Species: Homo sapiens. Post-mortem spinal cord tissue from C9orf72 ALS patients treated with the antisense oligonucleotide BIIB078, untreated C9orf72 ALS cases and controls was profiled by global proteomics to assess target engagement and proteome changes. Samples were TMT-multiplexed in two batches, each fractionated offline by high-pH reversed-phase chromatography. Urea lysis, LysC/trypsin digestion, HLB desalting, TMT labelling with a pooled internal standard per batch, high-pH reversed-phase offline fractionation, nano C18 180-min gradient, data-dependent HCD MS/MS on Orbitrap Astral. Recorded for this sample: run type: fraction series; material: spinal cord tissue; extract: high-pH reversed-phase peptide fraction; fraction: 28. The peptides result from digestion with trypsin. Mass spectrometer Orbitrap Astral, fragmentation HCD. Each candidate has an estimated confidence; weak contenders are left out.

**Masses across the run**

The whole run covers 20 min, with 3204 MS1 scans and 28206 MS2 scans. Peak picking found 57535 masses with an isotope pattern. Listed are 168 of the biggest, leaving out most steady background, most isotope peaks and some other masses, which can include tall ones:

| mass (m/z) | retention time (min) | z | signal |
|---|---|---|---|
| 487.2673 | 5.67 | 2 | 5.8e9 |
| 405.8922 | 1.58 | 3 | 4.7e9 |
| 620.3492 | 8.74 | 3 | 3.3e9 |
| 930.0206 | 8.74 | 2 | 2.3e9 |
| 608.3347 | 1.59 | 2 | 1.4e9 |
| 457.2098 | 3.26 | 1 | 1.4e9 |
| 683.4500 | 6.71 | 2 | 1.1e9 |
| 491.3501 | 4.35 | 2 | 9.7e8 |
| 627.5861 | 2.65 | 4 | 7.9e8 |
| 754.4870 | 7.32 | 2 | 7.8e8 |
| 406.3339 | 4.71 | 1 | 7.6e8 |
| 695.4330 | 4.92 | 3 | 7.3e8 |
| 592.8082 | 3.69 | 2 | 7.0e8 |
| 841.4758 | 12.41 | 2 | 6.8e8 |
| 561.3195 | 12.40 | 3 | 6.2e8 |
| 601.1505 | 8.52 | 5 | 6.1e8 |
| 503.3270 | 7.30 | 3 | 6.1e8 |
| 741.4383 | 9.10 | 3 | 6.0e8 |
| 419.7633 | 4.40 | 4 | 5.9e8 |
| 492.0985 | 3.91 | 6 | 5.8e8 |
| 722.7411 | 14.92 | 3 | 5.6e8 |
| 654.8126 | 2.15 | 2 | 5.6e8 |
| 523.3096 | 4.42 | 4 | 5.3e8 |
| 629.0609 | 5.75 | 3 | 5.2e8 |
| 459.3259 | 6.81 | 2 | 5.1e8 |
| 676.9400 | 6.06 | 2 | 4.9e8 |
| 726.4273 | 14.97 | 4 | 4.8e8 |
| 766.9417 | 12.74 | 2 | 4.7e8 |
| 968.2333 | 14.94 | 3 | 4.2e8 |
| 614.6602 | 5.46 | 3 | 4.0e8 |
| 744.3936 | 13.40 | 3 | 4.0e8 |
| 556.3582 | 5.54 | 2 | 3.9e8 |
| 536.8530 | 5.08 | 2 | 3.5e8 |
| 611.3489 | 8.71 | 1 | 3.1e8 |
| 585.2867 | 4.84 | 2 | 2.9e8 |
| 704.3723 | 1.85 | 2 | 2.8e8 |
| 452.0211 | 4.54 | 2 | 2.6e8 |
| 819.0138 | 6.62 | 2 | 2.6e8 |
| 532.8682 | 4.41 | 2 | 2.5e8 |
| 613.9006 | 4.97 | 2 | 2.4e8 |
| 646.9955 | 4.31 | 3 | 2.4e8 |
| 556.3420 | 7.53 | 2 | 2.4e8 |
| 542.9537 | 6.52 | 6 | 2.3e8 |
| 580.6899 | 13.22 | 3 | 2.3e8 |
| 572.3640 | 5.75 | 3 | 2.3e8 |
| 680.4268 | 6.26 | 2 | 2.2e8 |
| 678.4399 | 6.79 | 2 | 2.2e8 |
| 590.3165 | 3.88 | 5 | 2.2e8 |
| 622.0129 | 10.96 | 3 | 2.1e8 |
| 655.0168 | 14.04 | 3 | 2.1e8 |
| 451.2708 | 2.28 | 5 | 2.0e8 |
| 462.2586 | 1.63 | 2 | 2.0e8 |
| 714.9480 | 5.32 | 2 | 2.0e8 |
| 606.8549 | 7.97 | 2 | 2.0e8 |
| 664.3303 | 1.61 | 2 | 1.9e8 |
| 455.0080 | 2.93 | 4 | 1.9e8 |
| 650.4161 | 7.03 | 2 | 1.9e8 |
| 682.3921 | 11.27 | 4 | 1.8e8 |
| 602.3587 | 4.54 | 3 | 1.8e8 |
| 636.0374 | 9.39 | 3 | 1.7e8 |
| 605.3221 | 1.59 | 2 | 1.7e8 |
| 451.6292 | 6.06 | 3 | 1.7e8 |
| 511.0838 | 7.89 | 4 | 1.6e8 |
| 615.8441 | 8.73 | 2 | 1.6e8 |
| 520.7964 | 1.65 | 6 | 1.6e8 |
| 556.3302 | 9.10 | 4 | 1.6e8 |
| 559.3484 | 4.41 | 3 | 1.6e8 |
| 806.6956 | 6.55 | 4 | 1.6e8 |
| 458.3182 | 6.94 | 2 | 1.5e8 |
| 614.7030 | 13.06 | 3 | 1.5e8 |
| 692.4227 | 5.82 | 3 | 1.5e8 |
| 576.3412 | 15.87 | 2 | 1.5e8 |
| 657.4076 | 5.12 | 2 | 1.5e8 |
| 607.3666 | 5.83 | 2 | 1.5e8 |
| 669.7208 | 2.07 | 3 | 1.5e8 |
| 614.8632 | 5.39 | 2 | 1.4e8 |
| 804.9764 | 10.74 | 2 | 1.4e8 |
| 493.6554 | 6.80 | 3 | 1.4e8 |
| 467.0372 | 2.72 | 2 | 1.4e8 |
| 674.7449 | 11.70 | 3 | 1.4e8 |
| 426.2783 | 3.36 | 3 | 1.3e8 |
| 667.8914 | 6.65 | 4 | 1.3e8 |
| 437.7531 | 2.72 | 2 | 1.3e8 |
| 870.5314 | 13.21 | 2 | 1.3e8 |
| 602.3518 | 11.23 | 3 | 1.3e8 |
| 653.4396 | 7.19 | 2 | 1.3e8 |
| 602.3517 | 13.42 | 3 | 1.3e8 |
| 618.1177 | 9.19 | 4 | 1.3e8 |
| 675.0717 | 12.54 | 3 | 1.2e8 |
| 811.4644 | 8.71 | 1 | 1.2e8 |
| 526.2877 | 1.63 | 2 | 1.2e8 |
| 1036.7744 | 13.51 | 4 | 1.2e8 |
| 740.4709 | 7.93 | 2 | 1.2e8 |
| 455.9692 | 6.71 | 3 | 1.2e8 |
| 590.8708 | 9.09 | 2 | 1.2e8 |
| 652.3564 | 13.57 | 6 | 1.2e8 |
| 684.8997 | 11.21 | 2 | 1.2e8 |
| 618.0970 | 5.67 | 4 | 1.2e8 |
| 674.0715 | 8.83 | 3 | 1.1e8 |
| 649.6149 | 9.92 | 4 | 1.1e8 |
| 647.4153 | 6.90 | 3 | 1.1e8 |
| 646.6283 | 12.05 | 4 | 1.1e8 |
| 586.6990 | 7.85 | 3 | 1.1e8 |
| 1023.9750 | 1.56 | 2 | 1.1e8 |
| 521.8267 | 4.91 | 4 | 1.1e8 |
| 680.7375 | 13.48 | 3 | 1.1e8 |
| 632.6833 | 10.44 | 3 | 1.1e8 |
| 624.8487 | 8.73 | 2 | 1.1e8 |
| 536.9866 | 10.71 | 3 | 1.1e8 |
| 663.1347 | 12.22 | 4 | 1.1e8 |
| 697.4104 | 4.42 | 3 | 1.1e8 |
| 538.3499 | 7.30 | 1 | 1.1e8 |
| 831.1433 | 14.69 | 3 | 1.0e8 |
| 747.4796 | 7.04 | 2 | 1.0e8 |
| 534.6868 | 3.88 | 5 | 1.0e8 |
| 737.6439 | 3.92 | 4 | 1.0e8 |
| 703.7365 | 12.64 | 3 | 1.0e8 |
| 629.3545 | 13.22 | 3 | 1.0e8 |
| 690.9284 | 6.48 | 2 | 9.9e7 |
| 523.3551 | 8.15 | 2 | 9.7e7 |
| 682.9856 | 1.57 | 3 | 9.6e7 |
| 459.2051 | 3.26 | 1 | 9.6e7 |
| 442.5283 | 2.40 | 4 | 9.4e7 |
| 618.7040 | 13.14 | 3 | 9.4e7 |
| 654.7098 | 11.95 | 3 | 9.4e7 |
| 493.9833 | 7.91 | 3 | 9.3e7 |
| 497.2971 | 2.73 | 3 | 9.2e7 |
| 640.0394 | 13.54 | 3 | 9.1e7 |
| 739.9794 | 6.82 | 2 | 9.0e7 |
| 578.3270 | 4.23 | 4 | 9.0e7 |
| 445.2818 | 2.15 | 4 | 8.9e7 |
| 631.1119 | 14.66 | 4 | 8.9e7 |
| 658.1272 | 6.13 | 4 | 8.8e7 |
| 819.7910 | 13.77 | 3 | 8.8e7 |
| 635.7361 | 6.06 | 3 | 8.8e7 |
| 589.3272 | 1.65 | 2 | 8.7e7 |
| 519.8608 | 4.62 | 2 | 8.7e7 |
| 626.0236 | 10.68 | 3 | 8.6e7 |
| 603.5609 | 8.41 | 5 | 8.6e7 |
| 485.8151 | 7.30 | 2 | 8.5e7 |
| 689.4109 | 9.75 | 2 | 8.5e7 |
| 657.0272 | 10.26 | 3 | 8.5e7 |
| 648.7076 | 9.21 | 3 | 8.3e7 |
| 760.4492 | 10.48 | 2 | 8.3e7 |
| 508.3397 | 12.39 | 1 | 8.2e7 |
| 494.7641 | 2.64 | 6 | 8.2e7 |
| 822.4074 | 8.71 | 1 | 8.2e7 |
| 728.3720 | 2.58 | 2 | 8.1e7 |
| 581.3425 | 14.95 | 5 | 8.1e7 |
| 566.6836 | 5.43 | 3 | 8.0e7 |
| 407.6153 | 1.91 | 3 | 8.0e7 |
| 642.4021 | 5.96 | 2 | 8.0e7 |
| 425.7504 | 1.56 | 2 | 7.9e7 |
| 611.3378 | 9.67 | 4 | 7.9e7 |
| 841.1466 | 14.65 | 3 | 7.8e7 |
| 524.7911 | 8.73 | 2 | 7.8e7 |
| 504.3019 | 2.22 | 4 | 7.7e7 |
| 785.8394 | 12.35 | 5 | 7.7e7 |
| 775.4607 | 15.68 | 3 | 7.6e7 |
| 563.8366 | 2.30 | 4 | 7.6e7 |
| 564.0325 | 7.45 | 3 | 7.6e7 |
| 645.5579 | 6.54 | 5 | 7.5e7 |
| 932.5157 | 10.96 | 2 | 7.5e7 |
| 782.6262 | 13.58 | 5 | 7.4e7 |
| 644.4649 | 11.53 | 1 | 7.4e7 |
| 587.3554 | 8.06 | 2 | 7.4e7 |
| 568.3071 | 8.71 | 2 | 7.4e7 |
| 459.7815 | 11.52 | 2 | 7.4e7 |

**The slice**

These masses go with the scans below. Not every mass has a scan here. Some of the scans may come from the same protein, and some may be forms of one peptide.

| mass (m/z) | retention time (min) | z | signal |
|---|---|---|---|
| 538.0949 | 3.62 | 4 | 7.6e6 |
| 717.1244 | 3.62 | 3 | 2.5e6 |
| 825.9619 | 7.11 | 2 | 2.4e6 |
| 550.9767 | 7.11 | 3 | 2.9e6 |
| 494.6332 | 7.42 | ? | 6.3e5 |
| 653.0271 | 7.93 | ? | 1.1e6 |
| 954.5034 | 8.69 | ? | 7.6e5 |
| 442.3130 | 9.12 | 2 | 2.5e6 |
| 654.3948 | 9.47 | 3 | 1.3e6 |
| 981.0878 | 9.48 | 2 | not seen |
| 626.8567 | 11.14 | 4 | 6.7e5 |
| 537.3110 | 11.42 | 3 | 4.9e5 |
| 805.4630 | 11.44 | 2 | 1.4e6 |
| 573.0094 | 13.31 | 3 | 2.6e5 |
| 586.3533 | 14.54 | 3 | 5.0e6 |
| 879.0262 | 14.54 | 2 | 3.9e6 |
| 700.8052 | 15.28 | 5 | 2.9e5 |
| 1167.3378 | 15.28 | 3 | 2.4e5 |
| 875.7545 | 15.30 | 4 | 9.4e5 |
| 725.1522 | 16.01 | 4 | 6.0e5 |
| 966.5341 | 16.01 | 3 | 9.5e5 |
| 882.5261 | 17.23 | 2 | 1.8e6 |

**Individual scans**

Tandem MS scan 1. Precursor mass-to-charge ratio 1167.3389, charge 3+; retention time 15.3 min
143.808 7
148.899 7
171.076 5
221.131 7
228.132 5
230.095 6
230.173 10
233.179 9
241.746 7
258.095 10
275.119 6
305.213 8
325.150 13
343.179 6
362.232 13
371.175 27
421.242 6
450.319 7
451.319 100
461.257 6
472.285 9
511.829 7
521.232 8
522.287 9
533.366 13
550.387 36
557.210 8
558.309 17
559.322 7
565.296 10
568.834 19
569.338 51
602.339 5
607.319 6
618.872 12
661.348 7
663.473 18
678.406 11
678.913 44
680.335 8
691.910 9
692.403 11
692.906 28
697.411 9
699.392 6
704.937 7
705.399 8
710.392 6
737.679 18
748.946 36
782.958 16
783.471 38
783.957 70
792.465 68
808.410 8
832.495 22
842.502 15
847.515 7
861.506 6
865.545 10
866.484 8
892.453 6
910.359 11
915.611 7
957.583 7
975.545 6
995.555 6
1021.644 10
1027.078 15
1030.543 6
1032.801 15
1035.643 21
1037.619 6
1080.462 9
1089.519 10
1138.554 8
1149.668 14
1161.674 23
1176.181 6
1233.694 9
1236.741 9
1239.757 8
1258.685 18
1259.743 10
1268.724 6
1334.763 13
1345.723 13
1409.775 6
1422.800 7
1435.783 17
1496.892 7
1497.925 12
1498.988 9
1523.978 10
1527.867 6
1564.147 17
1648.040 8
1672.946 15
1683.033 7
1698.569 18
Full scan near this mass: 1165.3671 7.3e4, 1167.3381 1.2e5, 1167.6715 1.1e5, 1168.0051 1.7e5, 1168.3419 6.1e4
Fragment assignments: 451.319 y1, 550.387 y2, 663.473 y3, 865.545 y5, 1035.643 y7, 1149.668 y8, 1334.763 y10, 362.232 b1, 511.829 b4²⁺, 569.338 b5²⁺, 1236.741 b6, 618.872 b6²⁺, 692.403 b7²⁺, 1496.892 b8, 748.946 b8²⁺, 792.465 b9²⁺, 1027.078 b13²⁺, 1176.181 b16²⁺, 533.366 y2-NH3, 847.515 y5-H2O, 1259.743 y9-H2O, 783.471 b9-H2O²⁺, 783.957 b9-NH3²⁺, 1161.674 p-NH3³⁺, 371.175 internal PC[+57.0215]I, 305.213 whole tag
Rank 1: [+304.2071]-GIK[+304.2071]DDVFLSVPC[+57.0215]ILGQNGISDLVK[+304.2071]
How sure: near certain
Could also be: none

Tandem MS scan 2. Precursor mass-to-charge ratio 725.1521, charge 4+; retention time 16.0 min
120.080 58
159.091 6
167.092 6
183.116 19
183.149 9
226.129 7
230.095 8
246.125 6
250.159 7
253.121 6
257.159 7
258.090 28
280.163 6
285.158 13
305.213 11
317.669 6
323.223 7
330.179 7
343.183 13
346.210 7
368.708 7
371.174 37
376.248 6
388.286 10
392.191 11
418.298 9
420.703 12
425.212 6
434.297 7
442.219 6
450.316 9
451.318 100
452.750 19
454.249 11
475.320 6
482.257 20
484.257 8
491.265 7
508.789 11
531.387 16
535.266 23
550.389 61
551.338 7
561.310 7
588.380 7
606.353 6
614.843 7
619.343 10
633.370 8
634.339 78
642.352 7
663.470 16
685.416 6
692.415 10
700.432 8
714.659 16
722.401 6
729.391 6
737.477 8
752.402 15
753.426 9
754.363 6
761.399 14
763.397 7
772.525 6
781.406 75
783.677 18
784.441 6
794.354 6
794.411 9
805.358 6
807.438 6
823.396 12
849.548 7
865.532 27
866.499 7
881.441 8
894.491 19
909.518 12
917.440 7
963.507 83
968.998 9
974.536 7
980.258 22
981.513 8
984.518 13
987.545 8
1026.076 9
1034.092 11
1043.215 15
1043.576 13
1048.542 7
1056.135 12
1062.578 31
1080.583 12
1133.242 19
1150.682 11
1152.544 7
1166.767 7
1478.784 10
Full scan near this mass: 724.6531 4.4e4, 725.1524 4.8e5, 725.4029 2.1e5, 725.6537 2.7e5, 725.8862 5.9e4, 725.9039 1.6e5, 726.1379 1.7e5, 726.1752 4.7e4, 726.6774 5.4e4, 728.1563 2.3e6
Relative to scan 1, the neutral mass is about 602.42 Da lighter. Shared peaks include that scan's y1, y2, y3 and y5. Moved by the same mass: that scan's b6 to 634.339 (b3 here), b8 to 894.491 (b5 here).
Fragment assignments: 451.318 y1, 550.389 y2, 663.470 y3, 865.532 y5, 909.518 y14²⁺, 535.266 b2, 634.339 b3, 781.406 b4, 894.491 b5, 981.513 b6, 1080.583 b7, 434.297 y1-NH3, 763.397 b4-H2O, 963.507 b6-H2O, 1062.578 b7-H2O, 606.353 a3, 866.499 a5, 230.095 internal PC[+57.0215]-CO, 258.090 internal PC[+57.0215], 285.158 internal NGI, 371.174 internal PC[+57.0215]I, 484.257 internal PC[+57.0215]IL, 120.080 F immonium, 305.213 whole tag
Rank 1: [+304.2071]-DDVFLSVPC[+57.0215]ILGQNGISDLVK[+304.2071]
How sure: near certain
Could also be: none

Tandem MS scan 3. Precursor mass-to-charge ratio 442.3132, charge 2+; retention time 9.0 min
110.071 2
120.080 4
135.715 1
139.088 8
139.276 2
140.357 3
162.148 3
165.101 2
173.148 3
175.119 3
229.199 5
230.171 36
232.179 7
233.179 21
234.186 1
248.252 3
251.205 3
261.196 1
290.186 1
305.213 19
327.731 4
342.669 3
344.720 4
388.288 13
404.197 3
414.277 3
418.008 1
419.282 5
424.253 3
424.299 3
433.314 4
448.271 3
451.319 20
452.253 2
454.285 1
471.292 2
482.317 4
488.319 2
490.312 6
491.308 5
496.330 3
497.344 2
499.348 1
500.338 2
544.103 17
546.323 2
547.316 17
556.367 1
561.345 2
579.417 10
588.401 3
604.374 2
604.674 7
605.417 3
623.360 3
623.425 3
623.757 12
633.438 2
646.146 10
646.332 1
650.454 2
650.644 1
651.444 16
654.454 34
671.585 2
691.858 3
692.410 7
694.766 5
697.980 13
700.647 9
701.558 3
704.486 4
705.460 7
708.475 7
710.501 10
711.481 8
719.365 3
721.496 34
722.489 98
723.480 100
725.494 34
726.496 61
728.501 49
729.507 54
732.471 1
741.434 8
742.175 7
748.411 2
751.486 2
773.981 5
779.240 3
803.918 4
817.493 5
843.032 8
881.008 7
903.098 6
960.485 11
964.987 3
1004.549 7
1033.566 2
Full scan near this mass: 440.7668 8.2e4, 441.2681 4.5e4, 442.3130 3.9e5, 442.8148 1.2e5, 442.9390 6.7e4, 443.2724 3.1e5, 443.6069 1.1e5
Fragment assignments: no assignments
Rank 1: unidentified

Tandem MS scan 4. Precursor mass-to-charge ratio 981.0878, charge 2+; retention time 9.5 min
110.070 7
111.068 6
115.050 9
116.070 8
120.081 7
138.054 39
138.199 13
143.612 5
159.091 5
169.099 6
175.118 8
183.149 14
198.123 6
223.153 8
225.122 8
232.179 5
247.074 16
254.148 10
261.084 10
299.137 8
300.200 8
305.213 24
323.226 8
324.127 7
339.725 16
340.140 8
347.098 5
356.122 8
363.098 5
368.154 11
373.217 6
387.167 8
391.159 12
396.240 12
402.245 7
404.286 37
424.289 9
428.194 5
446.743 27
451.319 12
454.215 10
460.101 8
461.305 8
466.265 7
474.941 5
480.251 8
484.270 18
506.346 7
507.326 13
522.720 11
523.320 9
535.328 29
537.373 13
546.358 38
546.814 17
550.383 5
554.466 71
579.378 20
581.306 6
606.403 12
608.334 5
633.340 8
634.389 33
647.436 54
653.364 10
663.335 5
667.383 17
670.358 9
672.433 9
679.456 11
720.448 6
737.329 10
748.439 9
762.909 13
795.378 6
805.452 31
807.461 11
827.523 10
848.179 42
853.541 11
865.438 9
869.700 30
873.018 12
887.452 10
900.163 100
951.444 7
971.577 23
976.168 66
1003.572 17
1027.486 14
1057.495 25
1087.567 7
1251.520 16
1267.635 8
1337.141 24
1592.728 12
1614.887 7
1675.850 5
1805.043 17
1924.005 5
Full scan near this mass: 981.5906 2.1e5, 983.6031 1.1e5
Fragment assignments: 451.319 y1, 550.383 y2, 647.436 y3, 404.286 b1, 535.328 b2, 634.389 b3, 748.439 b4, 805.452 b5, 1003.572 b7, 1087.567 b8-NH3, 507.326 a2, 606.403 a3, 305.213 whole tag
Rank 1: [+304.2071]-VMVNGPTTPIPVK[+304.2071]
How sure: near certain
Could also be: none

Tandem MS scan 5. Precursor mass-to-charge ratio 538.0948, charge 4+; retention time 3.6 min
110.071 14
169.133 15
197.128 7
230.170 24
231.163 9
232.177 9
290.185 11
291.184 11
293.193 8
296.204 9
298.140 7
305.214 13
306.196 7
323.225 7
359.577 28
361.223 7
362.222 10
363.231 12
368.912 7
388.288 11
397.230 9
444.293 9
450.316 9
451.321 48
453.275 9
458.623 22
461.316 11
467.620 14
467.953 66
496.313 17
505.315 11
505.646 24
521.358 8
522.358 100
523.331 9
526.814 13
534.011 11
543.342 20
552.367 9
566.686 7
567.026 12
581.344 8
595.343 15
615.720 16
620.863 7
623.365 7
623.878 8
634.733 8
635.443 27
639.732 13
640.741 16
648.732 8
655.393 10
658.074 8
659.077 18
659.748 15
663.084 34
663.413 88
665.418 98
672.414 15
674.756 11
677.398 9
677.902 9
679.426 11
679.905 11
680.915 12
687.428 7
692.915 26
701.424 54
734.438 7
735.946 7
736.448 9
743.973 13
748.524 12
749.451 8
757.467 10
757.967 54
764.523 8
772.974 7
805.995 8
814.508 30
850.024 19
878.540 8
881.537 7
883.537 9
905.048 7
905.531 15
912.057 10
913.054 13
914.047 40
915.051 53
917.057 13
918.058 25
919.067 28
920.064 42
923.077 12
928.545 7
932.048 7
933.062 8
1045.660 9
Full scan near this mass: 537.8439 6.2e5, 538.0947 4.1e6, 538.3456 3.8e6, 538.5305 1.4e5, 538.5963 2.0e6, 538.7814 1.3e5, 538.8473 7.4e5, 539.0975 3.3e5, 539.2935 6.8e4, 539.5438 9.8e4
Fragment assignments: 451.321 y1, 522.358 y2, 635.443 y3, 748.524 y4, 1045.660 y7, 523.331 y7²⁺, 461.316 b1, 231.163 b1²⁺, 672.414 b3, 368.912 b4³⁺, 701.424 b7²⁺, 467.953 b7³⁺, 757.967 b8²⁺, 505.646 b8³⁺, 814.508 b9²⁺, 543.342 b9³⁺, 850.024 b10²⁺, 567.026 b10³⁺, 655.393 b3-NH3, 692.915 b7-NH3²⁺, 749.451 b8-NH3²⁺, 805.995 b9-NH3²⁺, 298.140 internal PAE, 595.343 internal PAELIA, 305.214 whole tag
Rank 1: [+304.2071]-RPNK[+304.2071]PAELIAK[+304.2071]
How sure: near certain
Could also be: none

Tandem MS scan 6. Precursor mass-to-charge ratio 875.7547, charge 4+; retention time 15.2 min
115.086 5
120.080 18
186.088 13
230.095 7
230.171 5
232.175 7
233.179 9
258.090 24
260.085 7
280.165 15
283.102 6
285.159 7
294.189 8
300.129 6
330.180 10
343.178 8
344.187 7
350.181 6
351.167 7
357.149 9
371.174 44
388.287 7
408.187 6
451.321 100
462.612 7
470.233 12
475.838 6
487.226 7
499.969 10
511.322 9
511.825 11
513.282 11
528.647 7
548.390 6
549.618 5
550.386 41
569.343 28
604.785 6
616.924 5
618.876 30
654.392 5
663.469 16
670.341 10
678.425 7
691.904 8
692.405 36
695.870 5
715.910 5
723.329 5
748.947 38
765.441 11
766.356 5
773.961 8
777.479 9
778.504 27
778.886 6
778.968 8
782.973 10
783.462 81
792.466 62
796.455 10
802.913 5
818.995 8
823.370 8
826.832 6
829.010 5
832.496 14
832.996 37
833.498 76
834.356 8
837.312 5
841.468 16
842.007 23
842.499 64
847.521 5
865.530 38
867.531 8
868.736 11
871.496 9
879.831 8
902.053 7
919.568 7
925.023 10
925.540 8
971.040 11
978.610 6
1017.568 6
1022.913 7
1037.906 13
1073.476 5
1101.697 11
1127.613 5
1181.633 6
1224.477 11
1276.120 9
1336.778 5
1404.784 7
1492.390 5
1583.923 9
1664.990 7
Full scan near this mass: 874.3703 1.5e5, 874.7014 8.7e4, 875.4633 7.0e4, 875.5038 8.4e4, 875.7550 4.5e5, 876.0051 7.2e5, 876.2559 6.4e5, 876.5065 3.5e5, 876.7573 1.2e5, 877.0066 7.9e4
Same neutral mass as scan 1, in a different charge state and at about the same time. Shared peaks include scan 1's b6²⁺, b7²⁺, b8²⁺, b9²⁺, y1, y2, y3 and y5.
Fragment assignments: 451.321 y1, 550.386 y2, 663.469 y3, 778.504 y4, 865.530 y5, 978.610 y6, 511.825 b4²⁺, 569.343 b5²⁺, 618.876 b6²⁺, 692.405 b7²⁺, 748.947 b8²⁺, 1583.923 b9, 792.466 b9²⁺, 842.007 b10²⁺, 847.521 y5-H2O, 715.910 y11-NH3²⁺, 783.462 b9-H2O²⁺, 1664.990 b10-H2O, 832.996 b10-H2O²⁺, 833.498 b10-NH3²⁺, 871.496 p-NH3⁴⁺, 186.088 internal GQ, 230.095 internal PC[+57.0215]-CO, 258.090 internal PC[+57.0215], 300.129 internal GQN, 357.149 internal GQNG, 371.174 internal PC[+57.0215]I, 120.080 F immonium
Rank 1: [+304.2071]-GIK[+304.2071]DDVFLSVPC[+57.0215]ILGQNGISDLVK[+304.2071]
How sure: near certain
Could also be: none

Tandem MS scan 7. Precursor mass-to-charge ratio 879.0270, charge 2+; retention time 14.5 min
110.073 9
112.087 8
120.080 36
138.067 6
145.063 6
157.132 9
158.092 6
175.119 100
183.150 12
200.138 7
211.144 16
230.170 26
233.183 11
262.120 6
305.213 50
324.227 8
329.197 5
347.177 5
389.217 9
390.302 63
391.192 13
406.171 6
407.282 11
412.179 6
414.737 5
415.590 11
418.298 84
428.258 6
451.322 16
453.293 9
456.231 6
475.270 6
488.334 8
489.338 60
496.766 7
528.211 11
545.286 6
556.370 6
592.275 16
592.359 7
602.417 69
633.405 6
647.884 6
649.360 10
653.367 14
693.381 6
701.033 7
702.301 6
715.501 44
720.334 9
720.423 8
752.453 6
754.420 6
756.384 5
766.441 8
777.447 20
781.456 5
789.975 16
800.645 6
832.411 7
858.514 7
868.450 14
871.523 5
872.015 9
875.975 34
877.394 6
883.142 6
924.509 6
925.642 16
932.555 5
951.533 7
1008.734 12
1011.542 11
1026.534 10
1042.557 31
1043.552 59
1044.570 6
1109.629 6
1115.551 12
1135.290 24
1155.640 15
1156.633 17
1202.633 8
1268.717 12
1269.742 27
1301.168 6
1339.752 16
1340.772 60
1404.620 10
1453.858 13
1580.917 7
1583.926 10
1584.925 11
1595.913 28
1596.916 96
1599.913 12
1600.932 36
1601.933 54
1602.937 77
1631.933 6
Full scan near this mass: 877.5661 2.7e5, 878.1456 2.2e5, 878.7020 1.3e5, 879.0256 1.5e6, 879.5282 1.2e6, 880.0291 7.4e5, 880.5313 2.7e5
Fragment assignments: 175.119 y1, 391.192 y3, 832.411 y7, 1042.557 y9, 1155.640 y10, 1268.717 y11, 1339.752 y12, 418.298 b1, 489.338 b2, 602.417 b3, 715.501 b4, 925.642 b6, 158.092 y1-NH3, 702.301 y6-NH3, 390.302 a1, 324.227 internal LLP, 112.087 R-NH3 immonium, 305.213 whole tag, 1156.633 y10 M+1
Rank 1: [+304.2071]-IALLPLLQAETDR
How sure: near certain
Could also be: none

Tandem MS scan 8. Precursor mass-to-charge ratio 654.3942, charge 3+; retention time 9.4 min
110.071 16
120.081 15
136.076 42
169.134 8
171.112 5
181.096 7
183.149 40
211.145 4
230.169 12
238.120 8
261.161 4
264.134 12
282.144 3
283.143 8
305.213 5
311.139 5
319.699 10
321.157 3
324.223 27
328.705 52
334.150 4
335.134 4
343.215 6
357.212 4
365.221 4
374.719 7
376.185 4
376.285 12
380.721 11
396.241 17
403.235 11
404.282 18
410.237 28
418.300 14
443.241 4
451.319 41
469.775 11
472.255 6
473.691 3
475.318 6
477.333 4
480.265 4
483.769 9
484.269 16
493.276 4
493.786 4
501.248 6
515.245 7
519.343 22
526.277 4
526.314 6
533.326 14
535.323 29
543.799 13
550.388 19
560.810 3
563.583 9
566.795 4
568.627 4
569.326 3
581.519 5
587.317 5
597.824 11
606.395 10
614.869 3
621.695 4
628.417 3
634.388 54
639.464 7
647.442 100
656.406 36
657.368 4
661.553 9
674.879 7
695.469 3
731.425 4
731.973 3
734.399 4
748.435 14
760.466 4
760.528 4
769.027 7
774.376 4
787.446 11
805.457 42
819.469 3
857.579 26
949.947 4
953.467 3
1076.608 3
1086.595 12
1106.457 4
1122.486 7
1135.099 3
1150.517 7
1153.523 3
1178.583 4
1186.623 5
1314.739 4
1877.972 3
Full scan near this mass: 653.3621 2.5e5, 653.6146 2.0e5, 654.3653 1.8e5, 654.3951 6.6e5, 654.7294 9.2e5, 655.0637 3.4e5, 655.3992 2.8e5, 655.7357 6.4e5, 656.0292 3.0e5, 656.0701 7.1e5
Same neutral mass as scan 4, in a different charge state and at about the same time. The peaks in common include scan 4's b1, b2, b3, b4, b5, y1, y2 and y3.
Fragment assignments: 451.319 y1, 550.388 y2, 647.442 y3, 324.223 y3²⁺, 760.528 y4, 857.579 y5, 404.282 b1, 535.323 b2, 634.388 b3, 748.435 b4, 805.457 b5, 1314.739 b10, 787.446 b5-H2O, 1086.595 b8-H2O, 376.285 a1, 606.395 a3, 305.213 whole tag
Rank 1: [+304.2071]-VMVNGPTTPIPVK[+304.2071]
How sure: near certain
Could also be: none

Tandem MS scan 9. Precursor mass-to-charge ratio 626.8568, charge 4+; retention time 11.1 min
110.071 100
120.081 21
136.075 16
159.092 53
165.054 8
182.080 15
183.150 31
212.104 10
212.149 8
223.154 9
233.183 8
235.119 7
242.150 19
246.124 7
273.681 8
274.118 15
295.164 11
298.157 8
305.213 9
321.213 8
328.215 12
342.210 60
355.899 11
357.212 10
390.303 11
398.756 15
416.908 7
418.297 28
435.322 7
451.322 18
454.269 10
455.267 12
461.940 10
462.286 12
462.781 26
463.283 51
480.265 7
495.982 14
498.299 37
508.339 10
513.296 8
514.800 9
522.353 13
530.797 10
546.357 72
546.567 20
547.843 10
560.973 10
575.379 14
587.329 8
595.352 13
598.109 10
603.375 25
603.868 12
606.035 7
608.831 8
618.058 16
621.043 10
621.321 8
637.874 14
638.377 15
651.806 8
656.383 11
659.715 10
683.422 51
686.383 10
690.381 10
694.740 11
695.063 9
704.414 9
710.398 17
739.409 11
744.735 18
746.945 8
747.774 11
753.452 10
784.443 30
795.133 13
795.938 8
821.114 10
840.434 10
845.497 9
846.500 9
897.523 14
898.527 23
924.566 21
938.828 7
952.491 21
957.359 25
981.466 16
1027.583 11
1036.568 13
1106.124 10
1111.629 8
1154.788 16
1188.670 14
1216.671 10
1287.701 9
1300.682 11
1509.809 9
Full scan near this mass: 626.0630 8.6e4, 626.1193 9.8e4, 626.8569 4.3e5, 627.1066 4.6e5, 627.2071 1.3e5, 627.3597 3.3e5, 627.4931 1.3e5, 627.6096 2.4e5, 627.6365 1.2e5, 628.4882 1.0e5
Fragment assignments: 182.080 y1, 295.164 y2, 784.443 y6, 897.523 y7, 1509.809 y12, 418.297 b1, 546.357 b2, 683.422 b3, 342.210 b3²⁺, 398.756 b4²⁺, 924.566 b5, 462.781 b5²⁺, 498.299 b6²⁺, 603.375 b8²⁺, 454.269 b5-NH3²⁺, 637.874 b9-H2O²⁺, 638.377 b9-NH3²⁺, 795.938 b11-NH3²⁺, 390.303 a1, 235.119 internal PH, 242.150 internal IQ, 246.124 internal SW-CO, 274.118 internal SW, 110.071 H immonium, 136.075 Y immonium, 159.092 W immonium, 305.213 whole tag
Rank 1: [+304.2071]-LQHIQAPLSWELVRPHIY
How sure: near certain
Could also be: none

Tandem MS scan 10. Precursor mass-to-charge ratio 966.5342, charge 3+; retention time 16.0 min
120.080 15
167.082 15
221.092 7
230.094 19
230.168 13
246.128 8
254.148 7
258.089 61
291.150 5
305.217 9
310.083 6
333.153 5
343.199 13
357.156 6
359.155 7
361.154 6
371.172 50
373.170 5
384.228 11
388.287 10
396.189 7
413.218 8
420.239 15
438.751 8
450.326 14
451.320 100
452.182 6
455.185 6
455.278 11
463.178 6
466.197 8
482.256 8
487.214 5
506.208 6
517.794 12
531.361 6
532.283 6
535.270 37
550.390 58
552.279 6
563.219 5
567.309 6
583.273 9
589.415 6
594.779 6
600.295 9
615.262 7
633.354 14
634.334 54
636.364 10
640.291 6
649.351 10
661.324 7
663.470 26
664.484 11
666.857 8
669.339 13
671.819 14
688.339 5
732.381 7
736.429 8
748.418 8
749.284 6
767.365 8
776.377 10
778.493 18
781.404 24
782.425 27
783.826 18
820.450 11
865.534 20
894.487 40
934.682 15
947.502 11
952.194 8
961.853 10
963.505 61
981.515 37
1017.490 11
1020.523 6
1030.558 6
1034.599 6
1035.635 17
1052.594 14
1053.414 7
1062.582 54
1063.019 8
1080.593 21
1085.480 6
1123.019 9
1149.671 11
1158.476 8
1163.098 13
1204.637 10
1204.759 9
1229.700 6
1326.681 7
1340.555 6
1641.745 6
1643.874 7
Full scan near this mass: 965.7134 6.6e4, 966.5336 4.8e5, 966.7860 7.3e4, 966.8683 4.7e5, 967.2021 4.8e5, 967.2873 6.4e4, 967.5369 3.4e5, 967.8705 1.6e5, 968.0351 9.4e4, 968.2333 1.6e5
Same neutral mass as scan 2, in a different charge state and at about the same time. Recurring here: that scan's b4, b5, b6, b7, y1, y2, y3 and y5.
Fragment assignments: 451.320 y1, 550.390 y2, 663.470 y3, 778.493 y4, 865.534 y5, 1035.635 y7, 1149.671 y8, 420.239 b1, 535.270 b2, 634.334 b3, 781.404 b4, 894.487 b5, 981.515 b6, 1080.593 b7, 963.505 b6-H2O, 1062.582 b7-H2O, 1052.594 a7, 230.094 internal PC[+57.0215]-CO, 258.089 internal PC[+57.0215], 357.156 internal VPC[+57.0215], 371.172 internal PC[+57.0215]I, 373.170 internal GISD, 669.339 internal PC[+57.0215]ILGQ, 120.080 F immonium
Rank 1: [+304.2071]-DDVFLSVPC[+57.0215]ILGQNGISDLVK[+304.2071]
How sure: near certain
Could also be: none

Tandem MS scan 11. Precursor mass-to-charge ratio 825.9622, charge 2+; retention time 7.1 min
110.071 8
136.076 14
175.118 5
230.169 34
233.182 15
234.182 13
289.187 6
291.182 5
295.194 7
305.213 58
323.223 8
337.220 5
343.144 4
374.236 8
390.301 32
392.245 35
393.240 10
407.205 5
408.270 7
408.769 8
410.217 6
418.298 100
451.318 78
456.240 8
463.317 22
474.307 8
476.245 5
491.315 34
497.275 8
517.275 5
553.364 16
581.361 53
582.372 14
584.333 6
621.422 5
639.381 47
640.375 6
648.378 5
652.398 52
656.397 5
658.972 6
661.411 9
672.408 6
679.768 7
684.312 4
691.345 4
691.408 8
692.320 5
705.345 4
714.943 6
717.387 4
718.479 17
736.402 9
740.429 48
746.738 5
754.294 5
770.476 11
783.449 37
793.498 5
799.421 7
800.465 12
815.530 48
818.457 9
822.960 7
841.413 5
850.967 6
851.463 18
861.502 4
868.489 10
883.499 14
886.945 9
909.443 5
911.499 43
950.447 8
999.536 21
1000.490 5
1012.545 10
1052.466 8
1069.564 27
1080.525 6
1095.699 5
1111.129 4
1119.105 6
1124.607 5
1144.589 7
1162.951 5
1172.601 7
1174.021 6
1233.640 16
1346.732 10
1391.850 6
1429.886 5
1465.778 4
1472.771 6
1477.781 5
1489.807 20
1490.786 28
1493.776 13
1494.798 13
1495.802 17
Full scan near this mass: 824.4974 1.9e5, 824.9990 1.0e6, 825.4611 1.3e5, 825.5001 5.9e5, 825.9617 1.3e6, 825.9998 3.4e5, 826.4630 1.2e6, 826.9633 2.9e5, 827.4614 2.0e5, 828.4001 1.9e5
Fragment assignments: 451.318 y1, 639.381 y3, 740.429 y4, 868.489 y5, 999.536 y6, 418.298 b1, 581.361 b2, 652.398 b3, 911.499 b5, 1012.545 b6, 1069.564 b7, 851.463 y5-NH3, 390.301 a1, 553.364 a2, 883.499 a5, 136.076 Y immonium, 305.213 whole tag
Rank 1: [+304.2071]-LYAMQTGMK[+304.2071]
How sure: near certain
Could also be: none

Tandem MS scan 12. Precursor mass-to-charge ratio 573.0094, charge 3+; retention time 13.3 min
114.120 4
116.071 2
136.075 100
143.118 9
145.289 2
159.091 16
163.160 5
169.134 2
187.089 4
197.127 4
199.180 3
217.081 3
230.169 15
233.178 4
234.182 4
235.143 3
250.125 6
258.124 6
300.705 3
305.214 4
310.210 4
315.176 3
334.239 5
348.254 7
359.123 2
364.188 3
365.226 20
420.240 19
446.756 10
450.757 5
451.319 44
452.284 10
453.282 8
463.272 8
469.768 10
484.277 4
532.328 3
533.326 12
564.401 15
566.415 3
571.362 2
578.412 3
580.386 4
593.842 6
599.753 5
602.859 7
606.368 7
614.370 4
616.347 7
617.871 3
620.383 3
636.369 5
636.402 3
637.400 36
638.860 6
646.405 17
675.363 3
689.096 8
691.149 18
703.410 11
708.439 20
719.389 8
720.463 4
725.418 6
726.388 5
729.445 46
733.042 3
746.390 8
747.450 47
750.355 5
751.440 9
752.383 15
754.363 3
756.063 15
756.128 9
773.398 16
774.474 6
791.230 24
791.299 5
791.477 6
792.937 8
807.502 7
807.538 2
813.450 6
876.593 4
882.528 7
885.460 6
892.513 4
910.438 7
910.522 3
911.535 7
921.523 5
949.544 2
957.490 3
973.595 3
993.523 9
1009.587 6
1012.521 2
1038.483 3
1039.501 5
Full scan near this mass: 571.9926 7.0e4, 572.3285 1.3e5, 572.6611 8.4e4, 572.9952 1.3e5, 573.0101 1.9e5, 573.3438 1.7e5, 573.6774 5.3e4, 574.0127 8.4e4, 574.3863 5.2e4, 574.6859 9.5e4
Fragment assignments: 451.319 y1, 637.400 y2, 708.439 y3, 807.502 y4, 420.240 b1, 533.326 b2, 646.405 b3, 747.450 b4, 910.522 b5, 1009.587 b6, 620.383 y2-NH3, 729.445 b4-H2O, 892.513 b5-H2O, 882.528 a5, 258.124 internal AW, 364.188 internal TYV, 136.075 Y immonium, 159.091 W immonium, 305.214 whole tag
Rank 1: [+304.2071]-DILTYVAWK[+304.2071]
How sure: near certain
Could also be: none

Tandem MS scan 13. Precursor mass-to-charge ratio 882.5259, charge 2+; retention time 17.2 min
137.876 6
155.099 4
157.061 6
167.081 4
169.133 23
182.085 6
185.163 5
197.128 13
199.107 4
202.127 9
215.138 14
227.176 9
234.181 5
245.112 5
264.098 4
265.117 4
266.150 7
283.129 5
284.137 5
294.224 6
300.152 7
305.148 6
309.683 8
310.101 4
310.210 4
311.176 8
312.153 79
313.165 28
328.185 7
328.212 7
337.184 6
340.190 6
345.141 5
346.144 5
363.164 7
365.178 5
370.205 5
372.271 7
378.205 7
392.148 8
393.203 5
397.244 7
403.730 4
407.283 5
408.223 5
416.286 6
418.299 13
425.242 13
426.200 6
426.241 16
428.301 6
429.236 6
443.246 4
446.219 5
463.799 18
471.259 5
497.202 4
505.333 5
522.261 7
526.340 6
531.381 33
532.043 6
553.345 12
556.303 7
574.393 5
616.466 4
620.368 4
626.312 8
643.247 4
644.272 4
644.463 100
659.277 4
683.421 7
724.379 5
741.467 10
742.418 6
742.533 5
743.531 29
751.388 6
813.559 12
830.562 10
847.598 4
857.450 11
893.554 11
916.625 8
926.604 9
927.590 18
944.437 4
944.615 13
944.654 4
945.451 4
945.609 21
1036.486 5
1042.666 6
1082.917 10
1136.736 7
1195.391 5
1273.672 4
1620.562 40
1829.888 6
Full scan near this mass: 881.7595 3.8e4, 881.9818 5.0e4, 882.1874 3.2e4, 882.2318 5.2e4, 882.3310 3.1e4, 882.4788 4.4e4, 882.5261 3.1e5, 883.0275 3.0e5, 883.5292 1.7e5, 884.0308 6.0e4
Fragment assignments: 182.085 y1, 283.129 y2, 418.299 b1, 531.381 b2, 644.463 b3, 743.531 b4, 830.562 b5, 944.615 b6, 265.117 y2-H2O, 378.205 y3-H2O, 926.604 b6-H2O, 927.590 b6-NH3, 616.466 a3, 312.153 internal PVD, 328.185 internal VDI, 425.242 internal PVDI, 426.200 internal NPVD, 443.246 internal DILT
Rank 1: [+304.2071]-LLIVSNPVDILTY
How sure: very likely
Could also be: [+304.2071]-LIIVSNPVDILTY - long shot

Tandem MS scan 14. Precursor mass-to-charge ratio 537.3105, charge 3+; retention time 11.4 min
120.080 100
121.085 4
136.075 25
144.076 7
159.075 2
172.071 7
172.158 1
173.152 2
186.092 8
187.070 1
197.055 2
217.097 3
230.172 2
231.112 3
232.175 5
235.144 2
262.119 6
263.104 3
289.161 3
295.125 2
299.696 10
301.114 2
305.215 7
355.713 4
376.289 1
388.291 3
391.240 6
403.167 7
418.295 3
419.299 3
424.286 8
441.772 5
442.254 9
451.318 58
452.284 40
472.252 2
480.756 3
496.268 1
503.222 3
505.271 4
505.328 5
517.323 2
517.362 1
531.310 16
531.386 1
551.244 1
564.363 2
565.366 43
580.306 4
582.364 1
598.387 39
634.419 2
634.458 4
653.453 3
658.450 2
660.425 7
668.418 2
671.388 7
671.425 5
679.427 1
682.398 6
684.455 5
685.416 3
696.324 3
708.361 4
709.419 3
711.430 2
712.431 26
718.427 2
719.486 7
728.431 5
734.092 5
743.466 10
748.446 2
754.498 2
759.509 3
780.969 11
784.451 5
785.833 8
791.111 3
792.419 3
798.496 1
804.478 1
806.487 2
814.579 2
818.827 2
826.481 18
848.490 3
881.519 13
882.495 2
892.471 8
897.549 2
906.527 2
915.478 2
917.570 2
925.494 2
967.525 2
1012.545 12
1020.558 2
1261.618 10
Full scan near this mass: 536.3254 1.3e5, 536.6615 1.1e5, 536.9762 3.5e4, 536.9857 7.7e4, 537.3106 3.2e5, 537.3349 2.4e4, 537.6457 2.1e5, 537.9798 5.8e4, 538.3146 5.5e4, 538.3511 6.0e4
Fragment assignments: 451.318 y1, 598.387 y2, 299.696 y2²⁺, 784.451 y4, 452.284 b1, 565.366 b2, 712.431 b3, 826.481 b4, 1012.545 b6, 709.419 y3-H2O, 424.286 a1, 531.310 p-H2O³⁺, 144.076 internal NG-CO, 159.075 internal GE-CO, 172.071 internal NG, 187.070 internal GE, 262.119 internal FN, 301.114 internal NGE, 120.080 F immonium, 305.215 whole tag, 121.085 F immonium M+1
Rank 1: [+304.2071]-FIFNGEFK[+304.2071]
How sure: near certain
Could also be: none

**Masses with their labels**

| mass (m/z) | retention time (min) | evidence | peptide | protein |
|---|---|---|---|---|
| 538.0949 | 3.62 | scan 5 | [+304.2071]-RPNK[+304.2071]PAELIAK[+304.2071] | CUL4A (or a close relative) |
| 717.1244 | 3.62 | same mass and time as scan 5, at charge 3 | [+304.2071]-RPNK[+304.2071]PAELIAK[+304.2071] | CUL4A (or a close relative) |
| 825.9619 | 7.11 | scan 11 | [+304.2071]-LYAMQTGMK[+304.2071] | VTA1 |
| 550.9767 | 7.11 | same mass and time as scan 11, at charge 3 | [+304.2071]-LYAMQTGMK[+304.2071] | VTA1 |
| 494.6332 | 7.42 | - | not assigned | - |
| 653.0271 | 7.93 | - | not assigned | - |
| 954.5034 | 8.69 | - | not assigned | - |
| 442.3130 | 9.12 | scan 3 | not assigned | - |
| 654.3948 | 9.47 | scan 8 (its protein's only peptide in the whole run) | [+304.2071]-VMVNGPTTPIPVK[+304.2071] | PC (rests on one peptide) |
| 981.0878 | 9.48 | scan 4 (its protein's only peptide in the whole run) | [+304.2071]-VMVNGPTTPIPVK[+304.2071] | PC (rests on one peptide) |
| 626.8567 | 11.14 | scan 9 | [+304.2071]-LQHIQAPLSWELVRPHIY | TMT1A |
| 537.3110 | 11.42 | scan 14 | [+304.2071]-FIFNGEFK[+304.2071] | CUL4A |
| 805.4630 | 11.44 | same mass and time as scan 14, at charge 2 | [+304.2071]-FIFNGEFK[+304.2071] | CUL4A |
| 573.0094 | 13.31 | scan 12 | [+304.2071]-DILTYVAWK[+304.2071] | LDHA (or a close relative) |
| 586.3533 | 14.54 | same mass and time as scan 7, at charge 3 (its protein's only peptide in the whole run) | [+304.2071]-IALLPLLQAETDR | NDUFA13 (rests on one peptide) |
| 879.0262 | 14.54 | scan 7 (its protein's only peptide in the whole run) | [+304.2071]-IALLPLLQAETDR | NDUFA13 (rests on one peptide) |
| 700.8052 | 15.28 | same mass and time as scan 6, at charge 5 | [+304.2071]-GIK[+304.2071]DDVFLSVPC[+57.0215]ILGQNGISDLVK[+304.2071] | LDHA |
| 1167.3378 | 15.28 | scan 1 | [+304.2071]-GIK[+304.2071]DDVFLSVPC[+57.0215]ILGQNGISDLVK[+304.2071] | LDHA |
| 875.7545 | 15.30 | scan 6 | [+304.2071]-GIK[+304.2071]DDVFLSVPC[+57.0215]ILGQNGISDLVK[+304.2071] | LDHA |
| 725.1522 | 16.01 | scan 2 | [+304.2071]-DDVFLSVPC[+57.0215]ILGQNGISDLVK[+304.2071] | LDHA |
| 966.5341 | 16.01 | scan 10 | [+304.2071]-DDVFLSVPC[+57.0215]ILGQNGISDLVK[+304.2071] | LDHA |
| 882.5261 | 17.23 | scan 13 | [+304.2071]-LLIVSNPVDILTY | LDHA (or a close relative) |

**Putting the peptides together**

- Scans 1, 2, 6, 10, 12 and 13: 4 peptides of L-lactate dehydrogenase A chain (LDHA, P00338). These scans cover residues 133-149 and 282-305 of its 332 residues. 2 of the peptides could also come from a close relative.
- Scans 5 and 14: 2 peptides of Cullin-4A (CUL4A, Q13619). These scans cover residues 401-411 and 654-661 of its 759 residues. 1 of the peptides could also come from a close relative.